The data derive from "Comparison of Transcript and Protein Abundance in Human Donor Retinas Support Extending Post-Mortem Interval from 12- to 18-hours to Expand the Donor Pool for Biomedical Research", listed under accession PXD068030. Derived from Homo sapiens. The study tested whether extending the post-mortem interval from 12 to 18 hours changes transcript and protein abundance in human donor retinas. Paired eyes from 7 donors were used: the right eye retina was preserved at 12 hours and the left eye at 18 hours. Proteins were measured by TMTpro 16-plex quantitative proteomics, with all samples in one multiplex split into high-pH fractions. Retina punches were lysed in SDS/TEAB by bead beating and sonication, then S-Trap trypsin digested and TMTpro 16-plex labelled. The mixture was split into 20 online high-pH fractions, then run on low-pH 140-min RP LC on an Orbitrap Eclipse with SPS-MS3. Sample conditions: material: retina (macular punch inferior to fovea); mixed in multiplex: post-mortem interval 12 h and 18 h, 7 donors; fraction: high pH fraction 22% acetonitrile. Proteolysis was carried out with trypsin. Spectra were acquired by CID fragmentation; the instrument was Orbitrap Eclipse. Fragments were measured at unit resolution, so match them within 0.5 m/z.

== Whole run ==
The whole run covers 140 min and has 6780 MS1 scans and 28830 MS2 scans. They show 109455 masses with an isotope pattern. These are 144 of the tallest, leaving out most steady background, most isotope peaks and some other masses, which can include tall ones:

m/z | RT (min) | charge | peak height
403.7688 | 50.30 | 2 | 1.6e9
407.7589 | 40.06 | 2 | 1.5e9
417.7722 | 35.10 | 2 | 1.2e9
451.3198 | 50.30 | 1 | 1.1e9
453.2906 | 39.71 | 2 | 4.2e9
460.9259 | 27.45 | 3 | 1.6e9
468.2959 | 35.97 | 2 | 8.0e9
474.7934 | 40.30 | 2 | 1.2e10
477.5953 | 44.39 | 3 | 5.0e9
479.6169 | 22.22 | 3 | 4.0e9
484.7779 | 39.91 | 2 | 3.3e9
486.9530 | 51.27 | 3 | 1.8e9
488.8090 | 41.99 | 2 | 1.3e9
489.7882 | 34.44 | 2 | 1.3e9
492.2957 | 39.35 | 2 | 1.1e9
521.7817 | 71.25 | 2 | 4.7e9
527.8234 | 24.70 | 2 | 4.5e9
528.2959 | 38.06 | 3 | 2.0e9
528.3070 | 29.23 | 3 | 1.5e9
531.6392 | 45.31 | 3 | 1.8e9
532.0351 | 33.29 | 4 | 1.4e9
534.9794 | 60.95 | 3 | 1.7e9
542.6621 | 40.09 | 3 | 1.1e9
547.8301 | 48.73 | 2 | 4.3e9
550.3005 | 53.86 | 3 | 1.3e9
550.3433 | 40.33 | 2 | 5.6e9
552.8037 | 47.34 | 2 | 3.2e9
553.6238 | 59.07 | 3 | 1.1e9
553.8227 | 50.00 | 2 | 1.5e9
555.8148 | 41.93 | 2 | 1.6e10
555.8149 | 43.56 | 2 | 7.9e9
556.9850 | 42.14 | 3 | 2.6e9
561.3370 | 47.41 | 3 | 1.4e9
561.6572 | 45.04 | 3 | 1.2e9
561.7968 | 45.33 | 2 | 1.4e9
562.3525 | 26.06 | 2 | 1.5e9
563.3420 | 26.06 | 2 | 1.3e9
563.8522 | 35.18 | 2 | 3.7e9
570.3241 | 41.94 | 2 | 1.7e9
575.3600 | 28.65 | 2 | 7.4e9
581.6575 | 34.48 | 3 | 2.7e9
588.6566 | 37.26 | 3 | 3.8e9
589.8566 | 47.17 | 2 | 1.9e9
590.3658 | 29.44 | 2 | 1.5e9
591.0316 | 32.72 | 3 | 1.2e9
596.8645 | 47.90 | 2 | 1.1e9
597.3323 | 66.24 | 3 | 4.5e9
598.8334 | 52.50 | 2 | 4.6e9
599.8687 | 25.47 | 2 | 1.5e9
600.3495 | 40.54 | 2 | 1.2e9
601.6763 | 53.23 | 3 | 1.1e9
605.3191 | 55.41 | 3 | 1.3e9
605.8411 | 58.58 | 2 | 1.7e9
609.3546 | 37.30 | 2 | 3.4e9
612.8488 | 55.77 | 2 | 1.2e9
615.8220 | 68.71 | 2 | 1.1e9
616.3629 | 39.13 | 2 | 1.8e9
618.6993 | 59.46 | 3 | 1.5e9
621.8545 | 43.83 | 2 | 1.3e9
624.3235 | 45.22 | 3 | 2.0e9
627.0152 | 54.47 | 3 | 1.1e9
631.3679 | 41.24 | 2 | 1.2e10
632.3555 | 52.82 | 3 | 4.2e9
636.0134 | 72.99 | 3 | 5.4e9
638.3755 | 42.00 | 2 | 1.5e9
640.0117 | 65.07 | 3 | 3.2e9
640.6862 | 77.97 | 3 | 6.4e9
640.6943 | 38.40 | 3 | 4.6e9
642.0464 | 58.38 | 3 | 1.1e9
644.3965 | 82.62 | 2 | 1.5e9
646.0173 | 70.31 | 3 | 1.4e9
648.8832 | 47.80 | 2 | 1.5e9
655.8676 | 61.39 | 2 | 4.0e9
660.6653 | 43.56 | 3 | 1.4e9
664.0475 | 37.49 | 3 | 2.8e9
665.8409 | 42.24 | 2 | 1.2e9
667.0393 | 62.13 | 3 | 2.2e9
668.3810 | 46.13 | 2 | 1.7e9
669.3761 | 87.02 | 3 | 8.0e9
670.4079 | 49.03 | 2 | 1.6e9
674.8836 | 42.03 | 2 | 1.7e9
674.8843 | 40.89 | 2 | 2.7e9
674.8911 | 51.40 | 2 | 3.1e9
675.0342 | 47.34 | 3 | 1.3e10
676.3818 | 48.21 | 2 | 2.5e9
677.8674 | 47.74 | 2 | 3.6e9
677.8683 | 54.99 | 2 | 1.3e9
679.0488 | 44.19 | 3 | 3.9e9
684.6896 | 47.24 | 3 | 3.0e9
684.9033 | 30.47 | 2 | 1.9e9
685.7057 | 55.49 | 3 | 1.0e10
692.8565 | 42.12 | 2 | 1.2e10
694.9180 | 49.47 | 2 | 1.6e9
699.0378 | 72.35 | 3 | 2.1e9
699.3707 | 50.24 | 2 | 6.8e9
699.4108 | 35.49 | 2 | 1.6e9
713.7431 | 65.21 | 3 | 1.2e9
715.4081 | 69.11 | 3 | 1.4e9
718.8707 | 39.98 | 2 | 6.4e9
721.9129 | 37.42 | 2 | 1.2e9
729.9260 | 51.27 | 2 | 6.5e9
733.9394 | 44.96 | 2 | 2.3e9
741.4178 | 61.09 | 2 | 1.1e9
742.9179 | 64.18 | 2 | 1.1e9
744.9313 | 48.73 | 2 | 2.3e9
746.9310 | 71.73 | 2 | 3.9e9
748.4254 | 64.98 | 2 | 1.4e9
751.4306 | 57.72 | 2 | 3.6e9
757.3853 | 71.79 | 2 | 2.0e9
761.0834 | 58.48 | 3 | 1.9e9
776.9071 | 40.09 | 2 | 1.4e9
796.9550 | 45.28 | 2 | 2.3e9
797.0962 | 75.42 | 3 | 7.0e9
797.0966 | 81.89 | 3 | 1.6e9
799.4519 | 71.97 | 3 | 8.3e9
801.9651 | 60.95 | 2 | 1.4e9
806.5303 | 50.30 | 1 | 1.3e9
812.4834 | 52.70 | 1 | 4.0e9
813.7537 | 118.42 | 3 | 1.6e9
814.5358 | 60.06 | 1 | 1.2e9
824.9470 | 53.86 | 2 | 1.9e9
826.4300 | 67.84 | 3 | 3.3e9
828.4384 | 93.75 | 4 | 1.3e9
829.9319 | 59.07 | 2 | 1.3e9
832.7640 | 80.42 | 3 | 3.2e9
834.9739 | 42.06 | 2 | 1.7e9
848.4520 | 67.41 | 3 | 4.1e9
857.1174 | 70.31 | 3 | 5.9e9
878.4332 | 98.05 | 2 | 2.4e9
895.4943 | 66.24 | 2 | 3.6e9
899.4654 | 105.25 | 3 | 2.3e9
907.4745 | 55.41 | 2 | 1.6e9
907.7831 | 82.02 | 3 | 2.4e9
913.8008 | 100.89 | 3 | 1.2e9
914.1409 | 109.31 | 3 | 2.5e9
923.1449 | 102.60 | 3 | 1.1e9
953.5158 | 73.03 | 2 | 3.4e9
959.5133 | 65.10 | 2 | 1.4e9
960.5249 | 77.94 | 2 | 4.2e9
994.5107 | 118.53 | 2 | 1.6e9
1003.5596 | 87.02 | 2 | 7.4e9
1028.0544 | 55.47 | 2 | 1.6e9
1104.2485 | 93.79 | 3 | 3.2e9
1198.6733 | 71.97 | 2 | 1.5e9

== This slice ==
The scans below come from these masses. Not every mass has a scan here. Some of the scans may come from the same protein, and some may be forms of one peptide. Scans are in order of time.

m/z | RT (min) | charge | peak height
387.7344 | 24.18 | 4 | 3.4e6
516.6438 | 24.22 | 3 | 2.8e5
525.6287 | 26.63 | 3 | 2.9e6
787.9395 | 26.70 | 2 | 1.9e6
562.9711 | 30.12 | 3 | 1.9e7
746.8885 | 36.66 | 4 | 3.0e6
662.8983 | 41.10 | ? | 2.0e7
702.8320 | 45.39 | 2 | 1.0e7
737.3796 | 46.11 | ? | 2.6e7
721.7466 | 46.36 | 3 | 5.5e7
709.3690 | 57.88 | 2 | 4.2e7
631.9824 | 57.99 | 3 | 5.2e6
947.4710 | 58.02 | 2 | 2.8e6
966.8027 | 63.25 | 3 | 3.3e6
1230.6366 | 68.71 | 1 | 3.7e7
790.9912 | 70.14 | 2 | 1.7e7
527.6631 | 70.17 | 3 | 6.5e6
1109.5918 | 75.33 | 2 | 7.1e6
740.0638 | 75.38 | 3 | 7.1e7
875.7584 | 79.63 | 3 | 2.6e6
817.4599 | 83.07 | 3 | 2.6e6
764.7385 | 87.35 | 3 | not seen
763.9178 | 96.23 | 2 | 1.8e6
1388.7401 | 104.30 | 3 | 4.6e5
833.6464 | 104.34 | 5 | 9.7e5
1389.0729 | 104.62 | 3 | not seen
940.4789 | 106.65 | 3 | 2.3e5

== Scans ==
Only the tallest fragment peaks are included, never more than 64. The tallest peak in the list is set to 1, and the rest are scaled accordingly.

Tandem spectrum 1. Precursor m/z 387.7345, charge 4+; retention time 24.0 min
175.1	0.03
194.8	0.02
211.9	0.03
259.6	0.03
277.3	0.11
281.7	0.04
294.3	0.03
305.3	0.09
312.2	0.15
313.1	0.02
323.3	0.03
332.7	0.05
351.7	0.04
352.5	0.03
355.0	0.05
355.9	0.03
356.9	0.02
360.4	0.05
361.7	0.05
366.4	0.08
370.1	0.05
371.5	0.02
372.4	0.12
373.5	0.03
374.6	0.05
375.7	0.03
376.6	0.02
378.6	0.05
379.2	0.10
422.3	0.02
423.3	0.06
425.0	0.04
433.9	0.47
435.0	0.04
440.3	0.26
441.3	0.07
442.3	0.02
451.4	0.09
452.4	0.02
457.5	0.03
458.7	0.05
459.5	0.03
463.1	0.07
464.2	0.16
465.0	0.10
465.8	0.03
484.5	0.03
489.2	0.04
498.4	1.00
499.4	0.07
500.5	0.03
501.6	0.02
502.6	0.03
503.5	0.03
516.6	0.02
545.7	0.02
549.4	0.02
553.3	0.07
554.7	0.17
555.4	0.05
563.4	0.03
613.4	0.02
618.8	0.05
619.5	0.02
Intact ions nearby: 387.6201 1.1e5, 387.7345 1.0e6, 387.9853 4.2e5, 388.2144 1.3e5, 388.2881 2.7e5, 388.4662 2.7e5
Peak annotations: y1 175.1; y4^2 277.3; y2 312.2; y6^3 372.4; b2^2 433.9; y3 440.3; y3 13C 441.3; b3^2 498.4; y4 553.3; b4^2 554.7
Best match: (+304.21)-EK(+304.21)ELQHR [95%]
Protein: Cell division cycle 5-like protein (CDC5L, Q99459)

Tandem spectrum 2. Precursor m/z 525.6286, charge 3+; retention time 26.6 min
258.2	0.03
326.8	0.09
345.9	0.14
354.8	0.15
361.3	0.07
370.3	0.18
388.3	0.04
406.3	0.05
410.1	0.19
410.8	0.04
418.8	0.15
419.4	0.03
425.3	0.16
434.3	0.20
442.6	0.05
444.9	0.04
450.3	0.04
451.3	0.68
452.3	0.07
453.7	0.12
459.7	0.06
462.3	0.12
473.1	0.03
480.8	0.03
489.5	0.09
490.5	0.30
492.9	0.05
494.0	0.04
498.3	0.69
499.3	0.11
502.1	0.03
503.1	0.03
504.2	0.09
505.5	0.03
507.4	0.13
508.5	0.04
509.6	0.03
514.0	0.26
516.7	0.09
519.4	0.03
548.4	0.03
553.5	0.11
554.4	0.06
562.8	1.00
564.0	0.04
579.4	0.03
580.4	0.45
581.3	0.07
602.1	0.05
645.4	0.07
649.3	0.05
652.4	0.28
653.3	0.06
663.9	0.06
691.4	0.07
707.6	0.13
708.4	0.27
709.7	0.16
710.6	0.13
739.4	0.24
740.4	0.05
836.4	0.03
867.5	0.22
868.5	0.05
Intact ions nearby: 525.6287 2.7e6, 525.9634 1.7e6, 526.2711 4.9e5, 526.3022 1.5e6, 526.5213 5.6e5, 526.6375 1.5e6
Peak annotations: y3^2 354.8; b4^2 370.3; b1 406.3; y4^2 418.8; b5-H2O^2 425.3; b5^2 or y1-NH3 434.3; y1 451.3; y1 13C 452.3; y5^2 462.3; b6-H2O^2 489.5; b6^2 498.3; b7^2 562.8; y2 580.4; y2 13C 581.3; b3 652.4; b3 13C 653.3; y3-NH3 691.4; y3 708.4; b4 739.4; b4 13C 740.4; y4 836.4; b5 867.5; b5 13C 868.5
Best match: (+304.21)-TM(+15.99)VSQQEK(+304.21) [99%]
Protein: ATP-binding cassette sub-family D member 3 (ABCD3, P28288)

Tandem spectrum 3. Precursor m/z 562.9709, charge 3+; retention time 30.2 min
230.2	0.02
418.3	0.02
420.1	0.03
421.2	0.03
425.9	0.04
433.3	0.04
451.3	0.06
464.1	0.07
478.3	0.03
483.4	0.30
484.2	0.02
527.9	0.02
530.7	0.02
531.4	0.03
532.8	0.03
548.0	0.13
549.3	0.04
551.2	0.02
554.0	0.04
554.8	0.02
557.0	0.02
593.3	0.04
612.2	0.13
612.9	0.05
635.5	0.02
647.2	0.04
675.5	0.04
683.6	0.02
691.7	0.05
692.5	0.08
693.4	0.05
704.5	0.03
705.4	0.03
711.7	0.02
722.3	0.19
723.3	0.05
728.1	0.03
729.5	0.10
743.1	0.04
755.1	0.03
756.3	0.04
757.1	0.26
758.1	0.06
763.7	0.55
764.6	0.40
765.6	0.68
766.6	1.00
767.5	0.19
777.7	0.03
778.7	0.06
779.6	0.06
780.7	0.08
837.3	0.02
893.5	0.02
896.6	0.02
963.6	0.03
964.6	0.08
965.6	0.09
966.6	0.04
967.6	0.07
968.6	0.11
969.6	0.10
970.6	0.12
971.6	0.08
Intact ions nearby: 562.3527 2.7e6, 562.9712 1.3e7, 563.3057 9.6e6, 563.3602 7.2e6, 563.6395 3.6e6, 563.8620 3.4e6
Peak annotations: b1 418.3; y3 464.1; b3^2 483.4; b4^2 548.0; y4 593.3; b5^2 612.2; b6^2 692.5; y5 722.3; y5 13C 723.3; b7^2 757.1; y6 837.3; b3 965.6; b3 13C 966.6
Best match: (+304.21)-LK(+304.21)DEEC(+57.02)ER [99%]
Protein: Rab-3A-interacting protein (RAB3IP, Q96QF0) (or a close relative)

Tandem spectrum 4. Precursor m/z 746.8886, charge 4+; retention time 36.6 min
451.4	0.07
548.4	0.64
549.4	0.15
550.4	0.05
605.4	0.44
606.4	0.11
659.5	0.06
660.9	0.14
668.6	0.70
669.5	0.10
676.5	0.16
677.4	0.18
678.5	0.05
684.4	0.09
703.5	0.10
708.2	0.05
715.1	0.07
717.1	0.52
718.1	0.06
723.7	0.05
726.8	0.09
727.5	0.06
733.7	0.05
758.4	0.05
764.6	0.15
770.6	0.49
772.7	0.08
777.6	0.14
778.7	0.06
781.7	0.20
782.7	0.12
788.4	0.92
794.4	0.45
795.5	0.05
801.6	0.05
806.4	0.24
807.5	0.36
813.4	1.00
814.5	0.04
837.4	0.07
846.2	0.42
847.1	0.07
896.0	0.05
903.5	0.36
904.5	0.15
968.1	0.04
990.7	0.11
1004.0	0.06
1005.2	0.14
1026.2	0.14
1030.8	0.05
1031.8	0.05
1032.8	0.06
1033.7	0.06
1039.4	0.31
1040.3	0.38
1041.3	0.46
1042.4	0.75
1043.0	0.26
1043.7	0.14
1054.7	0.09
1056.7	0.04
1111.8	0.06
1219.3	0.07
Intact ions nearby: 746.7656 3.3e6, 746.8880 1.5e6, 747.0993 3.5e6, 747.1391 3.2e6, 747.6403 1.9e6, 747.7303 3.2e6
Peak annotations: y1 451.4; y2 548.4; y2 13C 549.4; y3 605.4; y3 13C 606.4; b17^3 660.9; y4 676.5; b18^3 684.4; b19^3 703.5; b11^2 726.8; b21^3 770.6; b12^2 777.6; b22^3 794.4; b23^3 813.4; b6 903.5; b6 13C 904.5; b17^2 990.7; b18^2 1026.2; y19^2 1041.3; b19^2 1054.7; b23^2 1219.3
Best match: (+304.21)-SHTSEGAHLDITPNSGAAGNSAGPK(+304.21) [99%]
Protein: Protein NDRG1 (NDRG1, Q92597)

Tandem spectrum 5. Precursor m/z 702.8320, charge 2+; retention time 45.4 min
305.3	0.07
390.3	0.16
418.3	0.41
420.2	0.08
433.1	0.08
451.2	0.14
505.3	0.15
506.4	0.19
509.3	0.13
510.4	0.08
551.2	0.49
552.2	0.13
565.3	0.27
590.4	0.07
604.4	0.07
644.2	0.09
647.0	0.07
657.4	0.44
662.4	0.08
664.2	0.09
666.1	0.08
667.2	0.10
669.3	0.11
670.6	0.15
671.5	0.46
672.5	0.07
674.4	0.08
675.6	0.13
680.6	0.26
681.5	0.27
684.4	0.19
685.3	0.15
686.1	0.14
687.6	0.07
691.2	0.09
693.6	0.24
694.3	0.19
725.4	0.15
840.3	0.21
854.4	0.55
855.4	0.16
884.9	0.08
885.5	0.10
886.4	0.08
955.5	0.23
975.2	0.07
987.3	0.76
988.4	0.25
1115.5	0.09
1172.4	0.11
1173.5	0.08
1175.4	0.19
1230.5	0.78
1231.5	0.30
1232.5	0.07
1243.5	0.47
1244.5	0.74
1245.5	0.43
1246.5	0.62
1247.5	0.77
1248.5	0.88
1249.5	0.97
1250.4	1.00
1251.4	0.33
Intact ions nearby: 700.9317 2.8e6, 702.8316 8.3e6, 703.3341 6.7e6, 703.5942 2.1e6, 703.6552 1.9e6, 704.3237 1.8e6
Peak annotations: a1 390.3; b1 418.3; y3-NH3 433.1; y4 551.2; y4 13C 552.2; b2 565.3; prec-H2O^2 693.6; b3 725.4; y6 840.3; b4 854.4; b4 13C 855.4; b5 955.5; y7 987.3; y7 13C 988.4; b6 1115.5; b7 1230.5; b7 13C 1231.5
Best match: (+304.21)-LFC(+57.02)ETC(+57.02)DR [99%]
Protein: E3 ubiquitin-protein ligase TRIM33 (TRIM33, Q9UPN9)

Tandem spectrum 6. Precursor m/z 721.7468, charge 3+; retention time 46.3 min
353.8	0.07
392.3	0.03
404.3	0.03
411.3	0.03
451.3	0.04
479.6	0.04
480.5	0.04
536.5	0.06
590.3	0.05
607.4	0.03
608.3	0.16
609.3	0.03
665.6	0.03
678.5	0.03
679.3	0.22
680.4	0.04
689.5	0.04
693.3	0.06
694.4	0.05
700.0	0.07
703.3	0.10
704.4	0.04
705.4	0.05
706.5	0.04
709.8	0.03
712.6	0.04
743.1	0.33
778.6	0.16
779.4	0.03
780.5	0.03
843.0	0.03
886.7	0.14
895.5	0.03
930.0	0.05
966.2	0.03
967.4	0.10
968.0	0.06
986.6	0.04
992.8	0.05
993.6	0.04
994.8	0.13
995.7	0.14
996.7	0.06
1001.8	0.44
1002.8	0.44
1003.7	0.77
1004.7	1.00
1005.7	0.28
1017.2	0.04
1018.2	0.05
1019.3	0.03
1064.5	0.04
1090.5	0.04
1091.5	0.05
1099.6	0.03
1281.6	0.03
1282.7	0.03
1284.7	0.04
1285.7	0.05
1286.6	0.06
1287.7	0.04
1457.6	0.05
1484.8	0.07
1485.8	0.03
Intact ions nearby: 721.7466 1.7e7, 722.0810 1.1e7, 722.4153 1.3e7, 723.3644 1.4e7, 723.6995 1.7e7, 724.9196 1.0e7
Peak annotations: b1 392.3; a2 451.3; b3 608.3; b3 13C 609.3; b4 679.3; b4 13C 680.4; y3-NH3 689.5; y10^2 743.1; y11^2 778.6; y12^2 843.0; y13^2 886.7; b7 986.6; b13^2 994.8; y6 1064.5; b8 1099.6; b11 1457.6; y10 1484.8; y10 13C 1485.8
Best match: (+304.21)-SSEAPPLINEDVK(+304.21)R [99%]
Protein: Dolichyl-diphosphooligosaccharide--protein glycosyltransferase subunit 1 (RPN1, P04843)

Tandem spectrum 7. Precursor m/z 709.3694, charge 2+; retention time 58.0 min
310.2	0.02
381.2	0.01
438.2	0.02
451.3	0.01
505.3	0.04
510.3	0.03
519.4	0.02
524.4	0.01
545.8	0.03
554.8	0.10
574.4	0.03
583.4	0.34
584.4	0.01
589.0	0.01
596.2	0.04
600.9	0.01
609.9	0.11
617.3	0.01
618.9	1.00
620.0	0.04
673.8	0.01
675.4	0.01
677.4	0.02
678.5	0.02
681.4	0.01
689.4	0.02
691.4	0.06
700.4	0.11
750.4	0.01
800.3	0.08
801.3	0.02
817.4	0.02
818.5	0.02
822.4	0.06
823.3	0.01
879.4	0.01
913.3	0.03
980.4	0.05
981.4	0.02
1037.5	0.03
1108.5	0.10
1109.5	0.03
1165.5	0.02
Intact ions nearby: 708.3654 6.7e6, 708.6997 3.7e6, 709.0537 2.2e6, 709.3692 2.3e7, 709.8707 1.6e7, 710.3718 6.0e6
Peak annotations: y4 381.2; y5 438.2; b2 505.3; y7 596.2; prec-H2O^2 700.4; y9 800.3; y9 13C 801.3; b5 822.4; b5 13C 823.3; b6 879.4; y10 913.3; b7 980.4; b7 13C 981.4; b8 1037.5; b9 1108.5; b9 13C 1109.5; b10 1165.5
Best match: (+304.21)-SIIGM(+15.99)GTGAGAY [99%]
Protein: Protein NDRG1 (NDRG1, Q92597)

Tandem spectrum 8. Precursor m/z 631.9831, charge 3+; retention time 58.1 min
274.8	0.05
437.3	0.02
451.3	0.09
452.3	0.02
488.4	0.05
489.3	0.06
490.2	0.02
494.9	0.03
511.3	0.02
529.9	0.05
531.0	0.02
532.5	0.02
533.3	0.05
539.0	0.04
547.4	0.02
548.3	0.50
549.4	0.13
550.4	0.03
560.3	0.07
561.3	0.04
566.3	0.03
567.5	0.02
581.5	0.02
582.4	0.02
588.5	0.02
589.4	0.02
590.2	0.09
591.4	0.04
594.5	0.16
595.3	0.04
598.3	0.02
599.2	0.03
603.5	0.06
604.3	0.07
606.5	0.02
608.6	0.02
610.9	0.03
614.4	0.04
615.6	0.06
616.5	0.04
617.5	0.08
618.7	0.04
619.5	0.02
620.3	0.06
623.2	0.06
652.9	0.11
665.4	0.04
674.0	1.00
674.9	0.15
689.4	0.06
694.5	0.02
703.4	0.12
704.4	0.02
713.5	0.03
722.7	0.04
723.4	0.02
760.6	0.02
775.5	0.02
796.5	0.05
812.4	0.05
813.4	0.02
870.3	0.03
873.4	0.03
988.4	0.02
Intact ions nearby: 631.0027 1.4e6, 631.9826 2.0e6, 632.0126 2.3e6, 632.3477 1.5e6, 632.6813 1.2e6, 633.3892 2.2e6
Peak annotations: y8-H2O^2 451.3; y4 489.3; y4 13C 490.2; y5 590.2; y5 13C 591.4; b7-H2O^2 594.5; b8^2 652.9; b3 665.4; y6 689.4; b9^2 703.4; b4 812.4; b4 13C 813.4
Best match: (+304.21)-QTMFYTEVTDAQR [90%]
Protein: Uridine diphosphate glucose pyrophosphatase NUDT14 (NUDT14, O95848)

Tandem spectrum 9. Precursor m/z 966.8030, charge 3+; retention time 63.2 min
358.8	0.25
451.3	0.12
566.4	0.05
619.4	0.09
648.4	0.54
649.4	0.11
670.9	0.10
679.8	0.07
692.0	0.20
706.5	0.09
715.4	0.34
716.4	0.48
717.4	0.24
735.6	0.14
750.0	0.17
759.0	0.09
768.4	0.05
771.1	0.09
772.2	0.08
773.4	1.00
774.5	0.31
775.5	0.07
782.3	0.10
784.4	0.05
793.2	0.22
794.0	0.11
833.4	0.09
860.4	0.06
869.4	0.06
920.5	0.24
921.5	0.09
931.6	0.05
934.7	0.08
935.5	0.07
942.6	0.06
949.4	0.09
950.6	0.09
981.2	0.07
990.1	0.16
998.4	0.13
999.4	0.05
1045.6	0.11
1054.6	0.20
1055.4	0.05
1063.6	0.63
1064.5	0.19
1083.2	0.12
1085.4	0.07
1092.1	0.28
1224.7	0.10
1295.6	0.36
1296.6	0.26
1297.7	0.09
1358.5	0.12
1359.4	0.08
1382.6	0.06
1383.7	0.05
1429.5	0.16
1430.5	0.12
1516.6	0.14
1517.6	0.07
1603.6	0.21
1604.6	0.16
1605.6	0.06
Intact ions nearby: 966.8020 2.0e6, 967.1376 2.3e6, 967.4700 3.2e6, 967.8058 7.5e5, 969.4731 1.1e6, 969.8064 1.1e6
Peak annotations: y4^2 358.8; y1 451.3; b2 566.4; y3 619.4; y9^2 648.4; b10^2 679.8; y10^2 692.0; b11^2 715.4; y4 716.4; y4 13C 717.4; y11^2 735.6; b12-H2O^2 750.0; b12^2 759.0; y12^2 771.1; y5 773.4; y5 13C 774.5; b4 782.3; b13-H2O^2 793.2; b5 869.4; y6 920.5; y6 13C 921.5; b16^2 990.1; b6 998.4; b6 13C 999.4; b17-H2O^2 1054.6; b17^2 1063.6; b18-H2O^2 1083.2; b7 1085.4; b18^2 1092.1; b21^2 1224.7; y9 1295.6; y9 13C 1296.6; b10 1358.5; b10 13C 1359.4; y10 1382.6; y10 13C 1383.7; b11 1429.5; b11 13C 1430.5; b12 1516.6; b12 13C 1517.6; b13 1603.6; b13 13C 1604.6
Best match: (+304.21)-FNSESESGSEASSPDYFGPPAK(+304.21) [99%]
Protein: HIRA-interacting protein 3 (HIRIP3, Q9BW71)

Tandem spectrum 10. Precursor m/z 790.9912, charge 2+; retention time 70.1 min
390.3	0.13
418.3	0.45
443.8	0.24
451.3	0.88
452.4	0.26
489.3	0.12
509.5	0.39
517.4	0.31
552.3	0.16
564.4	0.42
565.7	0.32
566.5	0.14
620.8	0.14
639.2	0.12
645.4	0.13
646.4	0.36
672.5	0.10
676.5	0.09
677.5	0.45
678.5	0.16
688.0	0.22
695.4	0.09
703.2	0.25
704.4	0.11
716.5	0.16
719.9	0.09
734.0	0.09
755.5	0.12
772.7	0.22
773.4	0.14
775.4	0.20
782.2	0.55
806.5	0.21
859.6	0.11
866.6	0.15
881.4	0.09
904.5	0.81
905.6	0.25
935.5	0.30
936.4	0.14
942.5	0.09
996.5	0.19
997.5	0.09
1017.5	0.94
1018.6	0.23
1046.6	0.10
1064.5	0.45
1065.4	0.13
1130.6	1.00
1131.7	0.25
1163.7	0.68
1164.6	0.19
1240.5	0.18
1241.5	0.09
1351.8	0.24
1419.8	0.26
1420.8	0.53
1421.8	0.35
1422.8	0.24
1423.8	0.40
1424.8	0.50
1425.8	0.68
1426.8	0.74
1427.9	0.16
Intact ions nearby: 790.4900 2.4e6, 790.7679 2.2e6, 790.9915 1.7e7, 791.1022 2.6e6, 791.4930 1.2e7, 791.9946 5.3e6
Peak annotations: a1 390.3; b1 418.3; y1 451.3; y1 13C 452.4; a2 489.3; b2 517.4; y2 564.4; b3 646.4; y3 677.5; y3 13C 678.5; b4 775.4; prec-H2O^2 782.2; y4 806.5; b5 904.5; b5 13C 905.6; y5 935.5; y5 13C 936.4; b6 1017.5; b6 13C 1018.6; y6-H2O 1046.6; y6 1064.5; y6 13C 1065.4; b7 1130.6; b7 13C 1131.7; y7 1163.7; y7 13C 1164.6
Best match: (+304.21)-LVEEELLK(+304.21) [99%]
Protein: HIRA-interacting protein 3 (HIRIP3, Q9BW71)

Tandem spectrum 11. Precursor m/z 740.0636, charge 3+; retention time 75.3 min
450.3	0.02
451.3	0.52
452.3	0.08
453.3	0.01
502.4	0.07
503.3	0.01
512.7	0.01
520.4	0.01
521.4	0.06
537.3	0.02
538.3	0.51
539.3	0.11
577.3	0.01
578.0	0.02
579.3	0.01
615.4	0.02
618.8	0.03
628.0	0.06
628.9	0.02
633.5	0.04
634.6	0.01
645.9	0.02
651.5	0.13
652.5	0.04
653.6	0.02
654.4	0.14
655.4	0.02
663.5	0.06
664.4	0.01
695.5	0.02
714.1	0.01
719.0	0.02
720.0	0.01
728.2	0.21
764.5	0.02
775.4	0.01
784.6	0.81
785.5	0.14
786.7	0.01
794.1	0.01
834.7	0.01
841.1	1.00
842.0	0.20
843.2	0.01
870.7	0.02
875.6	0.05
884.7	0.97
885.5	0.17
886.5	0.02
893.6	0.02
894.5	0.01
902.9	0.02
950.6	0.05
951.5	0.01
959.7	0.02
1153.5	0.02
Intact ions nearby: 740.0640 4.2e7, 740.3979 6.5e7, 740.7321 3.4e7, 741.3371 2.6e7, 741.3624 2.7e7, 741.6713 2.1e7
Peak annotations: y1 451.3; y1 13C 452.3; y2-NH3 521.4; y2 538.3; y2 13C 539.3; b8-H2O^2 618.8; b8^2 628.0; y3-H2O 633.5; y3-H2O 13C 634.6; y3 651.5; y3 13C 652.5; b9-H2O^2 654.4; b9^2 663.5; b10^2 728.2; y4 764.5; b11^2 784.6; b12^2 841.1; b13^2 884.7; y5 893.6; y5 13C 894.5
Best match: (+304.21)-LC(+57.02)STEEETAELLSK(+304.21) [99%]
Protein: Inositol polyphosphate 1-phosphatase (INPP1, P49441)

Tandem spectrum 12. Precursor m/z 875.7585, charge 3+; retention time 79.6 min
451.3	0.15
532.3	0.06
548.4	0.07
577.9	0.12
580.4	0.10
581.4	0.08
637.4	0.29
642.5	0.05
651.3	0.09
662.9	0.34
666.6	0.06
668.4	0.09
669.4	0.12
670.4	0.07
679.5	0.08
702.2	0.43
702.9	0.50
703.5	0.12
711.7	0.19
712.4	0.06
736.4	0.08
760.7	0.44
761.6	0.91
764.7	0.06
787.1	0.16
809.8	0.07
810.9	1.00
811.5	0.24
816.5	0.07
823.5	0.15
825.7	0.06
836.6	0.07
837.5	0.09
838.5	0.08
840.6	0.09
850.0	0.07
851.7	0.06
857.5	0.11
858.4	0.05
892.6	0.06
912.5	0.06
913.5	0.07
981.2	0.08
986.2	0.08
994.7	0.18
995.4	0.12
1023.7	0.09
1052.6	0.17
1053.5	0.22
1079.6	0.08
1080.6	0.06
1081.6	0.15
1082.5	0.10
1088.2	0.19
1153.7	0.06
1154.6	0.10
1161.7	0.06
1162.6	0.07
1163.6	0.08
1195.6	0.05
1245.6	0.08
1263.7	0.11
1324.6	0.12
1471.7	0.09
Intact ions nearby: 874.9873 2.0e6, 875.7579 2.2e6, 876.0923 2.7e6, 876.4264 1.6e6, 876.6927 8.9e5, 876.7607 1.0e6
Peak annotations: y1 451.3; b2 532.3; y7^2 577.9; y2 580.4; y3 637.4; y8-H2O^2 642.5; y8^2 651.3; b9^2 662.9; b3 679.5; b4 or b10^2 736.4; b11^2 787.1; y11^2 816.5; y4 823.5; a5 837.5; b14-H2O^2 986.2; b15^2 1023.7; y6 1053.5; b7 1081.6; b7 13C 1082.5; b16^2 1088.2; y7 1154.6; b8 1195.6; b9 1324.6; b10 1471.7
Best match: (+304.21)-NIFGEESNEFTN(+0.98)DWGEK(+304.21) [95%]
Protein: Inositol polyphosphate 1-phosphatase (INPP1, P49441)

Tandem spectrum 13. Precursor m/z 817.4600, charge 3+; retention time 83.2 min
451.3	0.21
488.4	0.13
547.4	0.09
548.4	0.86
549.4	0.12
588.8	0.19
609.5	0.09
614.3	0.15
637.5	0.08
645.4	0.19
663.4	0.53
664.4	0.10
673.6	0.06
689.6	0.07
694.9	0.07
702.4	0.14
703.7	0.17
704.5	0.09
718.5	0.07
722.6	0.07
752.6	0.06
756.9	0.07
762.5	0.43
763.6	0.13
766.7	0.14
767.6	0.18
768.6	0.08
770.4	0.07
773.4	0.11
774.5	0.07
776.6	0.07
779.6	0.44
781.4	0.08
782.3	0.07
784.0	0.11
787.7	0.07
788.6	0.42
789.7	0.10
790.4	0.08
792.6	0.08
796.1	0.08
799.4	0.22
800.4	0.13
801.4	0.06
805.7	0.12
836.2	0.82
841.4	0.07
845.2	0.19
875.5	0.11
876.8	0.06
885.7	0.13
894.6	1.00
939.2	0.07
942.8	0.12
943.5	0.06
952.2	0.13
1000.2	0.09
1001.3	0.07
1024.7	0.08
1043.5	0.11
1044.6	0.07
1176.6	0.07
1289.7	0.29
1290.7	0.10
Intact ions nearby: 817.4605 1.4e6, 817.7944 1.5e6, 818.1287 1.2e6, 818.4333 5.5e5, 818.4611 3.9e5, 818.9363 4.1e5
Peak annotations: y1 451.3; y2 548.4; y2 13C 549.4; b8^2 588.8; b9^2 or y3-H2O 645.4; y3 663.4; y3 13C 664.4; y10^2 673.6; y4 or b4 762.5; b12-H2O^2 779.6; b12^2 788.6; b13-H2O^2 or y13-H2O^2 836.2; y13^2 or b13^2 845.2; y5 875.5; b14-H2O^2 885.7; b14^2 894.6; b15^2 952.2; b8 1176.6; b9 1289.7; b9 13C 1290.7
Best match: (+304.21)-VTEQEVDAIGQTLVDPK(+304.21) [99%]
Protein: Deoxyhypusine hydroxylase (DOHH, Q9BU89)

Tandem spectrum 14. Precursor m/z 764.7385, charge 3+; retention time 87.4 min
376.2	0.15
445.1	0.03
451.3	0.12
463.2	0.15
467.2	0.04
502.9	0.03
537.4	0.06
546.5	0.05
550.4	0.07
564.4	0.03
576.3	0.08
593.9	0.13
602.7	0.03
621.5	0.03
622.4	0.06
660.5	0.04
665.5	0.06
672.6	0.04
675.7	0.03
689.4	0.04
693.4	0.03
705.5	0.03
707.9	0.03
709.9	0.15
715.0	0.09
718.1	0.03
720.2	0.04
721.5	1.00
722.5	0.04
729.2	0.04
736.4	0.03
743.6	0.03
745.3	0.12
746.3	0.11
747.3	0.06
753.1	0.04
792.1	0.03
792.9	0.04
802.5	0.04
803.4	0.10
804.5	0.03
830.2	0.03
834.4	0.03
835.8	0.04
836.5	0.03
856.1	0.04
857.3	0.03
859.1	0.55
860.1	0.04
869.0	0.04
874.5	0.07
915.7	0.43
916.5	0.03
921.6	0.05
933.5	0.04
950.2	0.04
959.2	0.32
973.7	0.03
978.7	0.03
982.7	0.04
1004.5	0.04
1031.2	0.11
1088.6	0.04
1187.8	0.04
Peak annotations: y4 376.2; y5 463.2; y6 576.3; y7 689.4; b4 705.5; b11^2 709.9; b12^2 745.3; b13^2 802.5; y8 803.4; y8 13C 804.5; b5 834.4; b14^2 859.1; y9 874.5; b15^2 915.7; b6 933.5; b16^2 959.2; b7 1004.5; b18^2 1031.2; y11 1088.6
Best match: (+304.21)-EEAAEVASLDVANIISGSGR [99%]
Protein: HIRA-interacting protein 3 (HIRIP3, Q9BW71)

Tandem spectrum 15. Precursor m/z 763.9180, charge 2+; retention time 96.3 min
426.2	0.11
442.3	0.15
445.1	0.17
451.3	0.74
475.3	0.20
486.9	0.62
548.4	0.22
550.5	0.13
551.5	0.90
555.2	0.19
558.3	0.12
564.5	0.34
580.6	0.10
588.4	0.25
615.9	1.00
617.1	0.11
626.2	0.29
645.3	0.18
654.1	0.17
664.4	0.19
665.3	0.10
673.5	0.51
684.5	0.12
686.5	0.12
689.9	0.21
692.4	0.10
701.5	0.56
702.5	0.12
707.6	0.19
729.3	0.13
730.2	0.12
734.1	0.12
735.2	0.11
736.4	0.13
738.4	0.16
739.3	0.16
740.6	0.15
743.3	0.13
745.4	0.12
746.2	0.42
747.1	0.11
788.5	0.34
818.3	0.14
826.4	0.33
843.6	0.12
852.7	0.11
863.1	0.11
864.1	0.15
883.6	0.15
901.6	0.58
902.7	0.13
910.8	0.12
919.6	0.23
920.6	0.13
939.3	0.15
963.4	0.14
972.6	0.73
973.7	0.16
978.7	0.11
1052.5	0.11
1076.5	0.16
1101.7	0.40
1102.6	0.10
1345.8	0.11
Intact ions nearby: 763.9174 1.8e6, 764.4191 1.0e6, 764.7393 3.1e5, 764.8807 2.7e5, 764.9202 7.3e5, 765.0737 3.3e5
Peak annotations: y3 426.2; b2 475.3; y4 555.2; b3 588.4; y5 626.2; a4 673.5; b4 701.5; b4 13C 702.5; y6 739.3; b5 788.5; y7 826.4; b6-H2O 883.6; b6 901.6; b6 13C 902.7; y8 939.3; b7 972.6; b7 13C 973.7; y9 1052.5; b8 1101.7; b8 13C 1102.6; b10 1345.8
Best match: (+304.21)-AVLLSLAEEDY [99%]
Protein: Phosphorylase b kinase gamma catalytic chain, skeletal muscle/heart isoform (PHKG1, Q16816)

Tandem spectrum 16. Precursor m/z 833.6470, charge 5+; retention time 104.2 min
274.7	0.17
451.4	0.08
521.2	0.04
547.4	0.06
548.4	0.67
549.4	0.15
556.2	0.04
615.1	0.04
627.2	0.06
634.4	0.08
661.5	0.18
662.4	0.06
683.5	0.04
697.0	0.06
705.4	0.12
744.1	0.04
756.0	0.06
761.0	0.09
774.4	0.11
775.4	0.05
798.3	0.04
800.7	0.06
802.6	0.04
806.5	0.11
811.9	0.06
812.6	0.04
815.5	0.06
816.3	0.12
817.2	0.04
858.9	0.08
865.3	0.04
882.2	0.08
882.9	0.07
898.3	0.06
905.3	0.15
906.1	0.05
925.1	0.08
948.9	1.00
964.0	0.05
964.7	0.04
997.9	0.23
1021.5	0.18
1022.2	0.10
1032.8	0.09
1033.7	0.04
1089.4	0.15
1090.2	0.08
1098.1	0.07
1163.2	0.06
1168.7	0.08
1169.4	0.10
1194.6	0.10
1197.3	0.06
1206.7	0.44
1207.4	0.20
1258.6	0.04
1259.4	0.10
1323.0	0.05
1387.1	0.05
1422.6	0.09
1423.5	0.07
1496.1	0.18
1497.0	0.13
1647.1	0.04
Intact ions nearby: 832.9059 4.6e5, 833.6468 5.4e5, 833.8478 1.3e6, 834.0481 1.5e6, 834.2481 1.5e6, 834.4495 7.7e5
Peak annotations: y2^2 274.7; y1 451.4; y2 548.4; y2 13C 549.4; y3 661.5; y3 13C 662.4; y10^2 697.0; y11^2 761.0; b7-H2O 812.6; b17^2 964.0; b18^2 1032.8; b19^2 1089.4; y19^2 1169.4; b21^2 1194.6; y32^3 1207.4; b24^2 1323.0; b26^2 1422.6; b27^2 1496.1
Best match: (+304.21)-SGPGGGLVEEGELIEVVHLPLEGAQAFADDPDIPK(+304.21) [90%]
Protein: Uridine diphosphate glucose pyrophosphatase NUDT14 (NUDT14, O95848)

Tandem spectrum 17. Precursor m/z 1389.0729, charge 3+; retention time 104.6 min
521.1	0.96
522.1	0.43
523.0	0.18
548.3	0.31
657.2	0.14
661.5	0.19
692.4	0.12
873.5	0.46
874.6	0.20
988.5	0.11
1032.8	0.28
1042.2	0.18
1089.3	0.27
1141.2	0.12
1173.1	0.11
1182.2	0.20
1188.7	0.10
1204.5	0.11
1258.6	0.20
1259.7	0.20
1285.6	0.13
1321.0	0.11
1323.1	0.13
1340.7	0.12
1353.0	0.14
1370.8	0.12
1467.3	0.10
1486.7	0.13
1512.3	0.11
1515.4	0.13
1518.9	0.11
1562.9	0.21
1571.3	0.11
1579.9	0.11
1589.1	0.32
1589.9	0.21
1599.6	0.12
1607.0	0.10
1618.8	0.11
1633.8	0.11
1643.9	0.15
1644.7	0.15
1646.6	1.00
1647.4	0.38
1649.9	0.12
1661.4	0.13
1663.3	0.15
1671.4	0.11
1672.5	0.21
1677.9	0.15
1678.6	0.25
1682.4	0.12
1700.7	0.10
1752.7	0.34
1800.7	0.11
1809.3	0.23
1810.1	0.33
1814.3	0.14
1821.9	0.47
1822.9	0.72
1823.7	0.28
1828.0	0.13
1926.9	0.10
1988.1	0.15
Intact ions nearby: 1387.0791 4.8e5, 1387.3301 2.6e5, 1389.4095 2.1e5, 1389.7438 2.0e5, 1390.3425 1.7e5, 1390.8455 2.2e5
Peak annotations: y2 548.3; y3 661.5; y5 873.5; y5 13C 874.6; y6 988.5; b18^2 1032.8; y17-H2O^2 1042.2; b19^2 1089.3; b22^2 or y34^3 1258.6; b24^2 1323.1; b13 1486.7; b29-H2O^2 1579.9; b29^2 1589.1; y27^2 1618.8; b30^2 1646.6; b32^2 1752.7; b33^2 1809.3; y32^2 1810.1; b16 1828.0; b17 1926.9; y16 1988.1
Best match: (+304.21)-SGPGGGLVEEGELIEVVHLPLEGAQAFADDPDIPK(+304.21) as its M+1 isotope [90%]
Protein: Uridine diphosphate glucose pyrophosphatase NUDT14 (NUDT14, O95848)

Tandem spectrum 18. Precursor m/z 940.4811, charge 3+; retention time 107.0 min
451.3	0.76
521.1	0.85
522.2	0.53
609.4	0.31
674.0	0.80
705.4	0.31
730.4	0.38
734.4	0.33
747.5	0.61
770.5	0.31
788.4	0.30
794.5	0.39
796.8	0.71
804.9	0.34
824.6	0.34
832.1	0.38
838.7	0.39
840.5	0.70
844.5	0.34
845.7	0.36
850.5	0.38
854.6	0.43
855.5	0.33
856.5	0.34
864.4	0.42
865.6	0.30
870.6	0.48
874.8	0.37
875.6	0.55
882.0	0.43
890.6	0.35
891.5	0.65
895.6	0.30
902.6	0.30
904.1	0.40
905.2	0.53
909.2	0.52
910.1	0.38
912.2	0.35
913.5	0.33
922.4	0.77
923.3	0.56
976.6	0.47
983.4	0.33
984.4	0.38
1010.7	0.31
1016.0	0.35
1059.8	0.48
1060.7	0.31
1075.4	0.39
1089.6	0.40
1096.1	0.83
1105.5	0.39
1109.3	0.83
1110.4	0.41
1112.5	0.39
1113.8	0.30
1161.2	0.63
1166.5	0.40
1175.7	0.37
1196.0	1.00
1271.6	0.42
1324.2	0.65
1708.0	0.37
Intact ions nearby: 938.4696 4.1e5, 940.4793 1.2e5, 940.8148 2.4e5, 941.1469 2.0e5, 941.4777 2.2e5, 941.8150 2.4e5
Peak annotations: b4 705.4; b11^2 747.5; b12^2 804.9; b13^2 854.6; y15^2 922.4; b7 976.6; b15^2 983.4; y8 984.4; b8 1089.6; y9 1112.5; b18^2 1161.2; b13 1708.0
Best match: (+304.21)-GETITGLLQEFDVQEQDIETLH [90%]
Protein: Protein NDRG1 (NDRG1, Q92597)

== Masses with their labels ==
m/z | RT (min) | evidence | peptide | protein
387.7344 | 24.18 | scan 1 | (+304.21)-EK(+304.21)ELQHR | CDC5L
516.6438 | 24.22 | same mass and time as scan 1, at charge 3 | (+304.21)-EK(+304.21)ELQHR | CDC5L
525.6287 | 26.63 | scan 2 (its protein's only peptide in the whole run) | (+304.21)-TM(+15.99)VSQQEK(+304.21) | ABCD3 (rests on one peptide)
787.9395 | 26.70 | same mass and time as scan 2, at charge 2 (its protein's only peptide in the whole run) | (+304.21)-TM(+15.99)VSQQEK(+304.21) | ABCD3 (rests on one peptide)
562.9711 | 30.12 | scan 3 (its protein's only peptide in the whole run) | (+304.21)-LK(+304.21)DEEC(+57.02)ER | RAB3IP (or a close relative) (rests on one peptide)
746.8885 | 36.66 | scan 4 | (+304.21)-SHTSEGAHLDITPNSGAAGNSAGPK(+304.21) | NDRG1
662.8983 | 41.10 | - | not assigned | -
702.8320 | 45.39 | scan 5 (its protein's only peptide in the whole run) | (+304.21)-LFC(+57.02)ETC(+57.02)DR | TRIM33 (rests on one peptide)
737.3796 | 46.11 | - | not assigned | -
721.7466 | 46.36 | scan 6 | (+304.21)-SSEAPPLINEDVK(+304.21)R | RPN1
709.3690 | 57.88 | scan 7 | (+304.21)-SIIGM(+15.99)GTGAGAY | NDRG1
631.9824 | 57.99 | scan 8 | (+304.21)-QTMFYTEVTDAQR | NUDT14
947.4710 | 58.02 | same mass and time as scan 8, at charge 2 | (+304.21)-QTMFYTEVTDAQR | NUDT14
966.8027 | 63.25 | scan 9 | (+304.21)-FNSESESGSEASSPDYFGPPAK(+304.21) | HIRIP3
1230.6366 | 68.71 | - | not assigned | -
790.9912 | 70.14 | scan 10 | (+304.21)-LVEEELLK(+304.21) | HIRIP3
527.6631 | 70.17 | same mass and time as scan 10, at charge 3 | (+304.21)-LVEEELLK(+304.21) | HIRIP3
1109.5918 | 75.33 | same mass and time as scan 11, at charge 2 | (+304.21)-LC(+57.02)STEEETAELLSK(+304.21) | INPP1
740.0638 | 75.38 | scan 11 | (+304.21)-LC(+57.02)STEEETAELLSK(+304.21) | INPP1
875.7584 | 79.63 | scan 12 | (+304.21)-NIFGEESNEFTN(+0.98)DWGEK(+304.21) | INPP1
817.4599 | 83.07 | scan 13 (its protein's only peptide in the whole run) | (+304.21)-VTEQEVDAIGQTLVDPK(+304.21) | DOHH (rests on one peptide)
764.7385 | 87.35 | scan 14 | (+304.21)-EEAAEVASLDVANIISGSGR | HIRIP3
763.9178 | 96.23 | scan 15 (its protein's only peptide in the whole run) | (+304.21)-AVLLSLAEEDY | PHKG1 (rests on one peptide)
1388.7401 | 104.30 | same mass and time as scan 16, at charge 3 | (+304.21)-SGPGGGLVEEGELIEVVHLPLEGAQAFADDPDIPK(+304.21) | NUDT14
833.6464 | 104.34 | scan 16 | (+304.21)-SGPGGGLVEEGELIEVVHLPLEGAQAFADDPDIPK(+304.21) | NUDT14
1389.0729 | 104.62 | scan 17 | (+304.21)-SGPGGGLVEEGELIEVVHLPLEGAQAFADDPDIPK(+304.21) as its M+1 isotope | NUDT14
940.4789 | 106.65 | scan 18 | (+304.21)-GETITGLLQEFDVQEQDIETLH | NDRG1

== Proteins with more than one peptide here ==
- Scans 4, 7 and 18: 3 peptides of Protein NDRG1 (NDRG1, Q92597). These scans cover residues 20-41, 133-144 and 364-388 of its 394 residues.
- Scans 8, 16 and 17: 2 peptides of Uridine diphosphate glucose pyrophosphatase NUDT14 (NUDT14, O95848). These scans cover residues 153-200 of its 222 residues.
- Scans 9, 10 and 14: 3 peptides of HIRA-interacting protein 3 (HIRIP3, Q9BW71). These scans cover residues 53-60, 96-117 and 485-504 of its 556 residues.
- Scans 11 and 12: 2 peptides of Inositol polyphosphate 1-phosphatase (INPP1, P49441). These scans cover residues 75-91 and 96-109 of its 399 residues.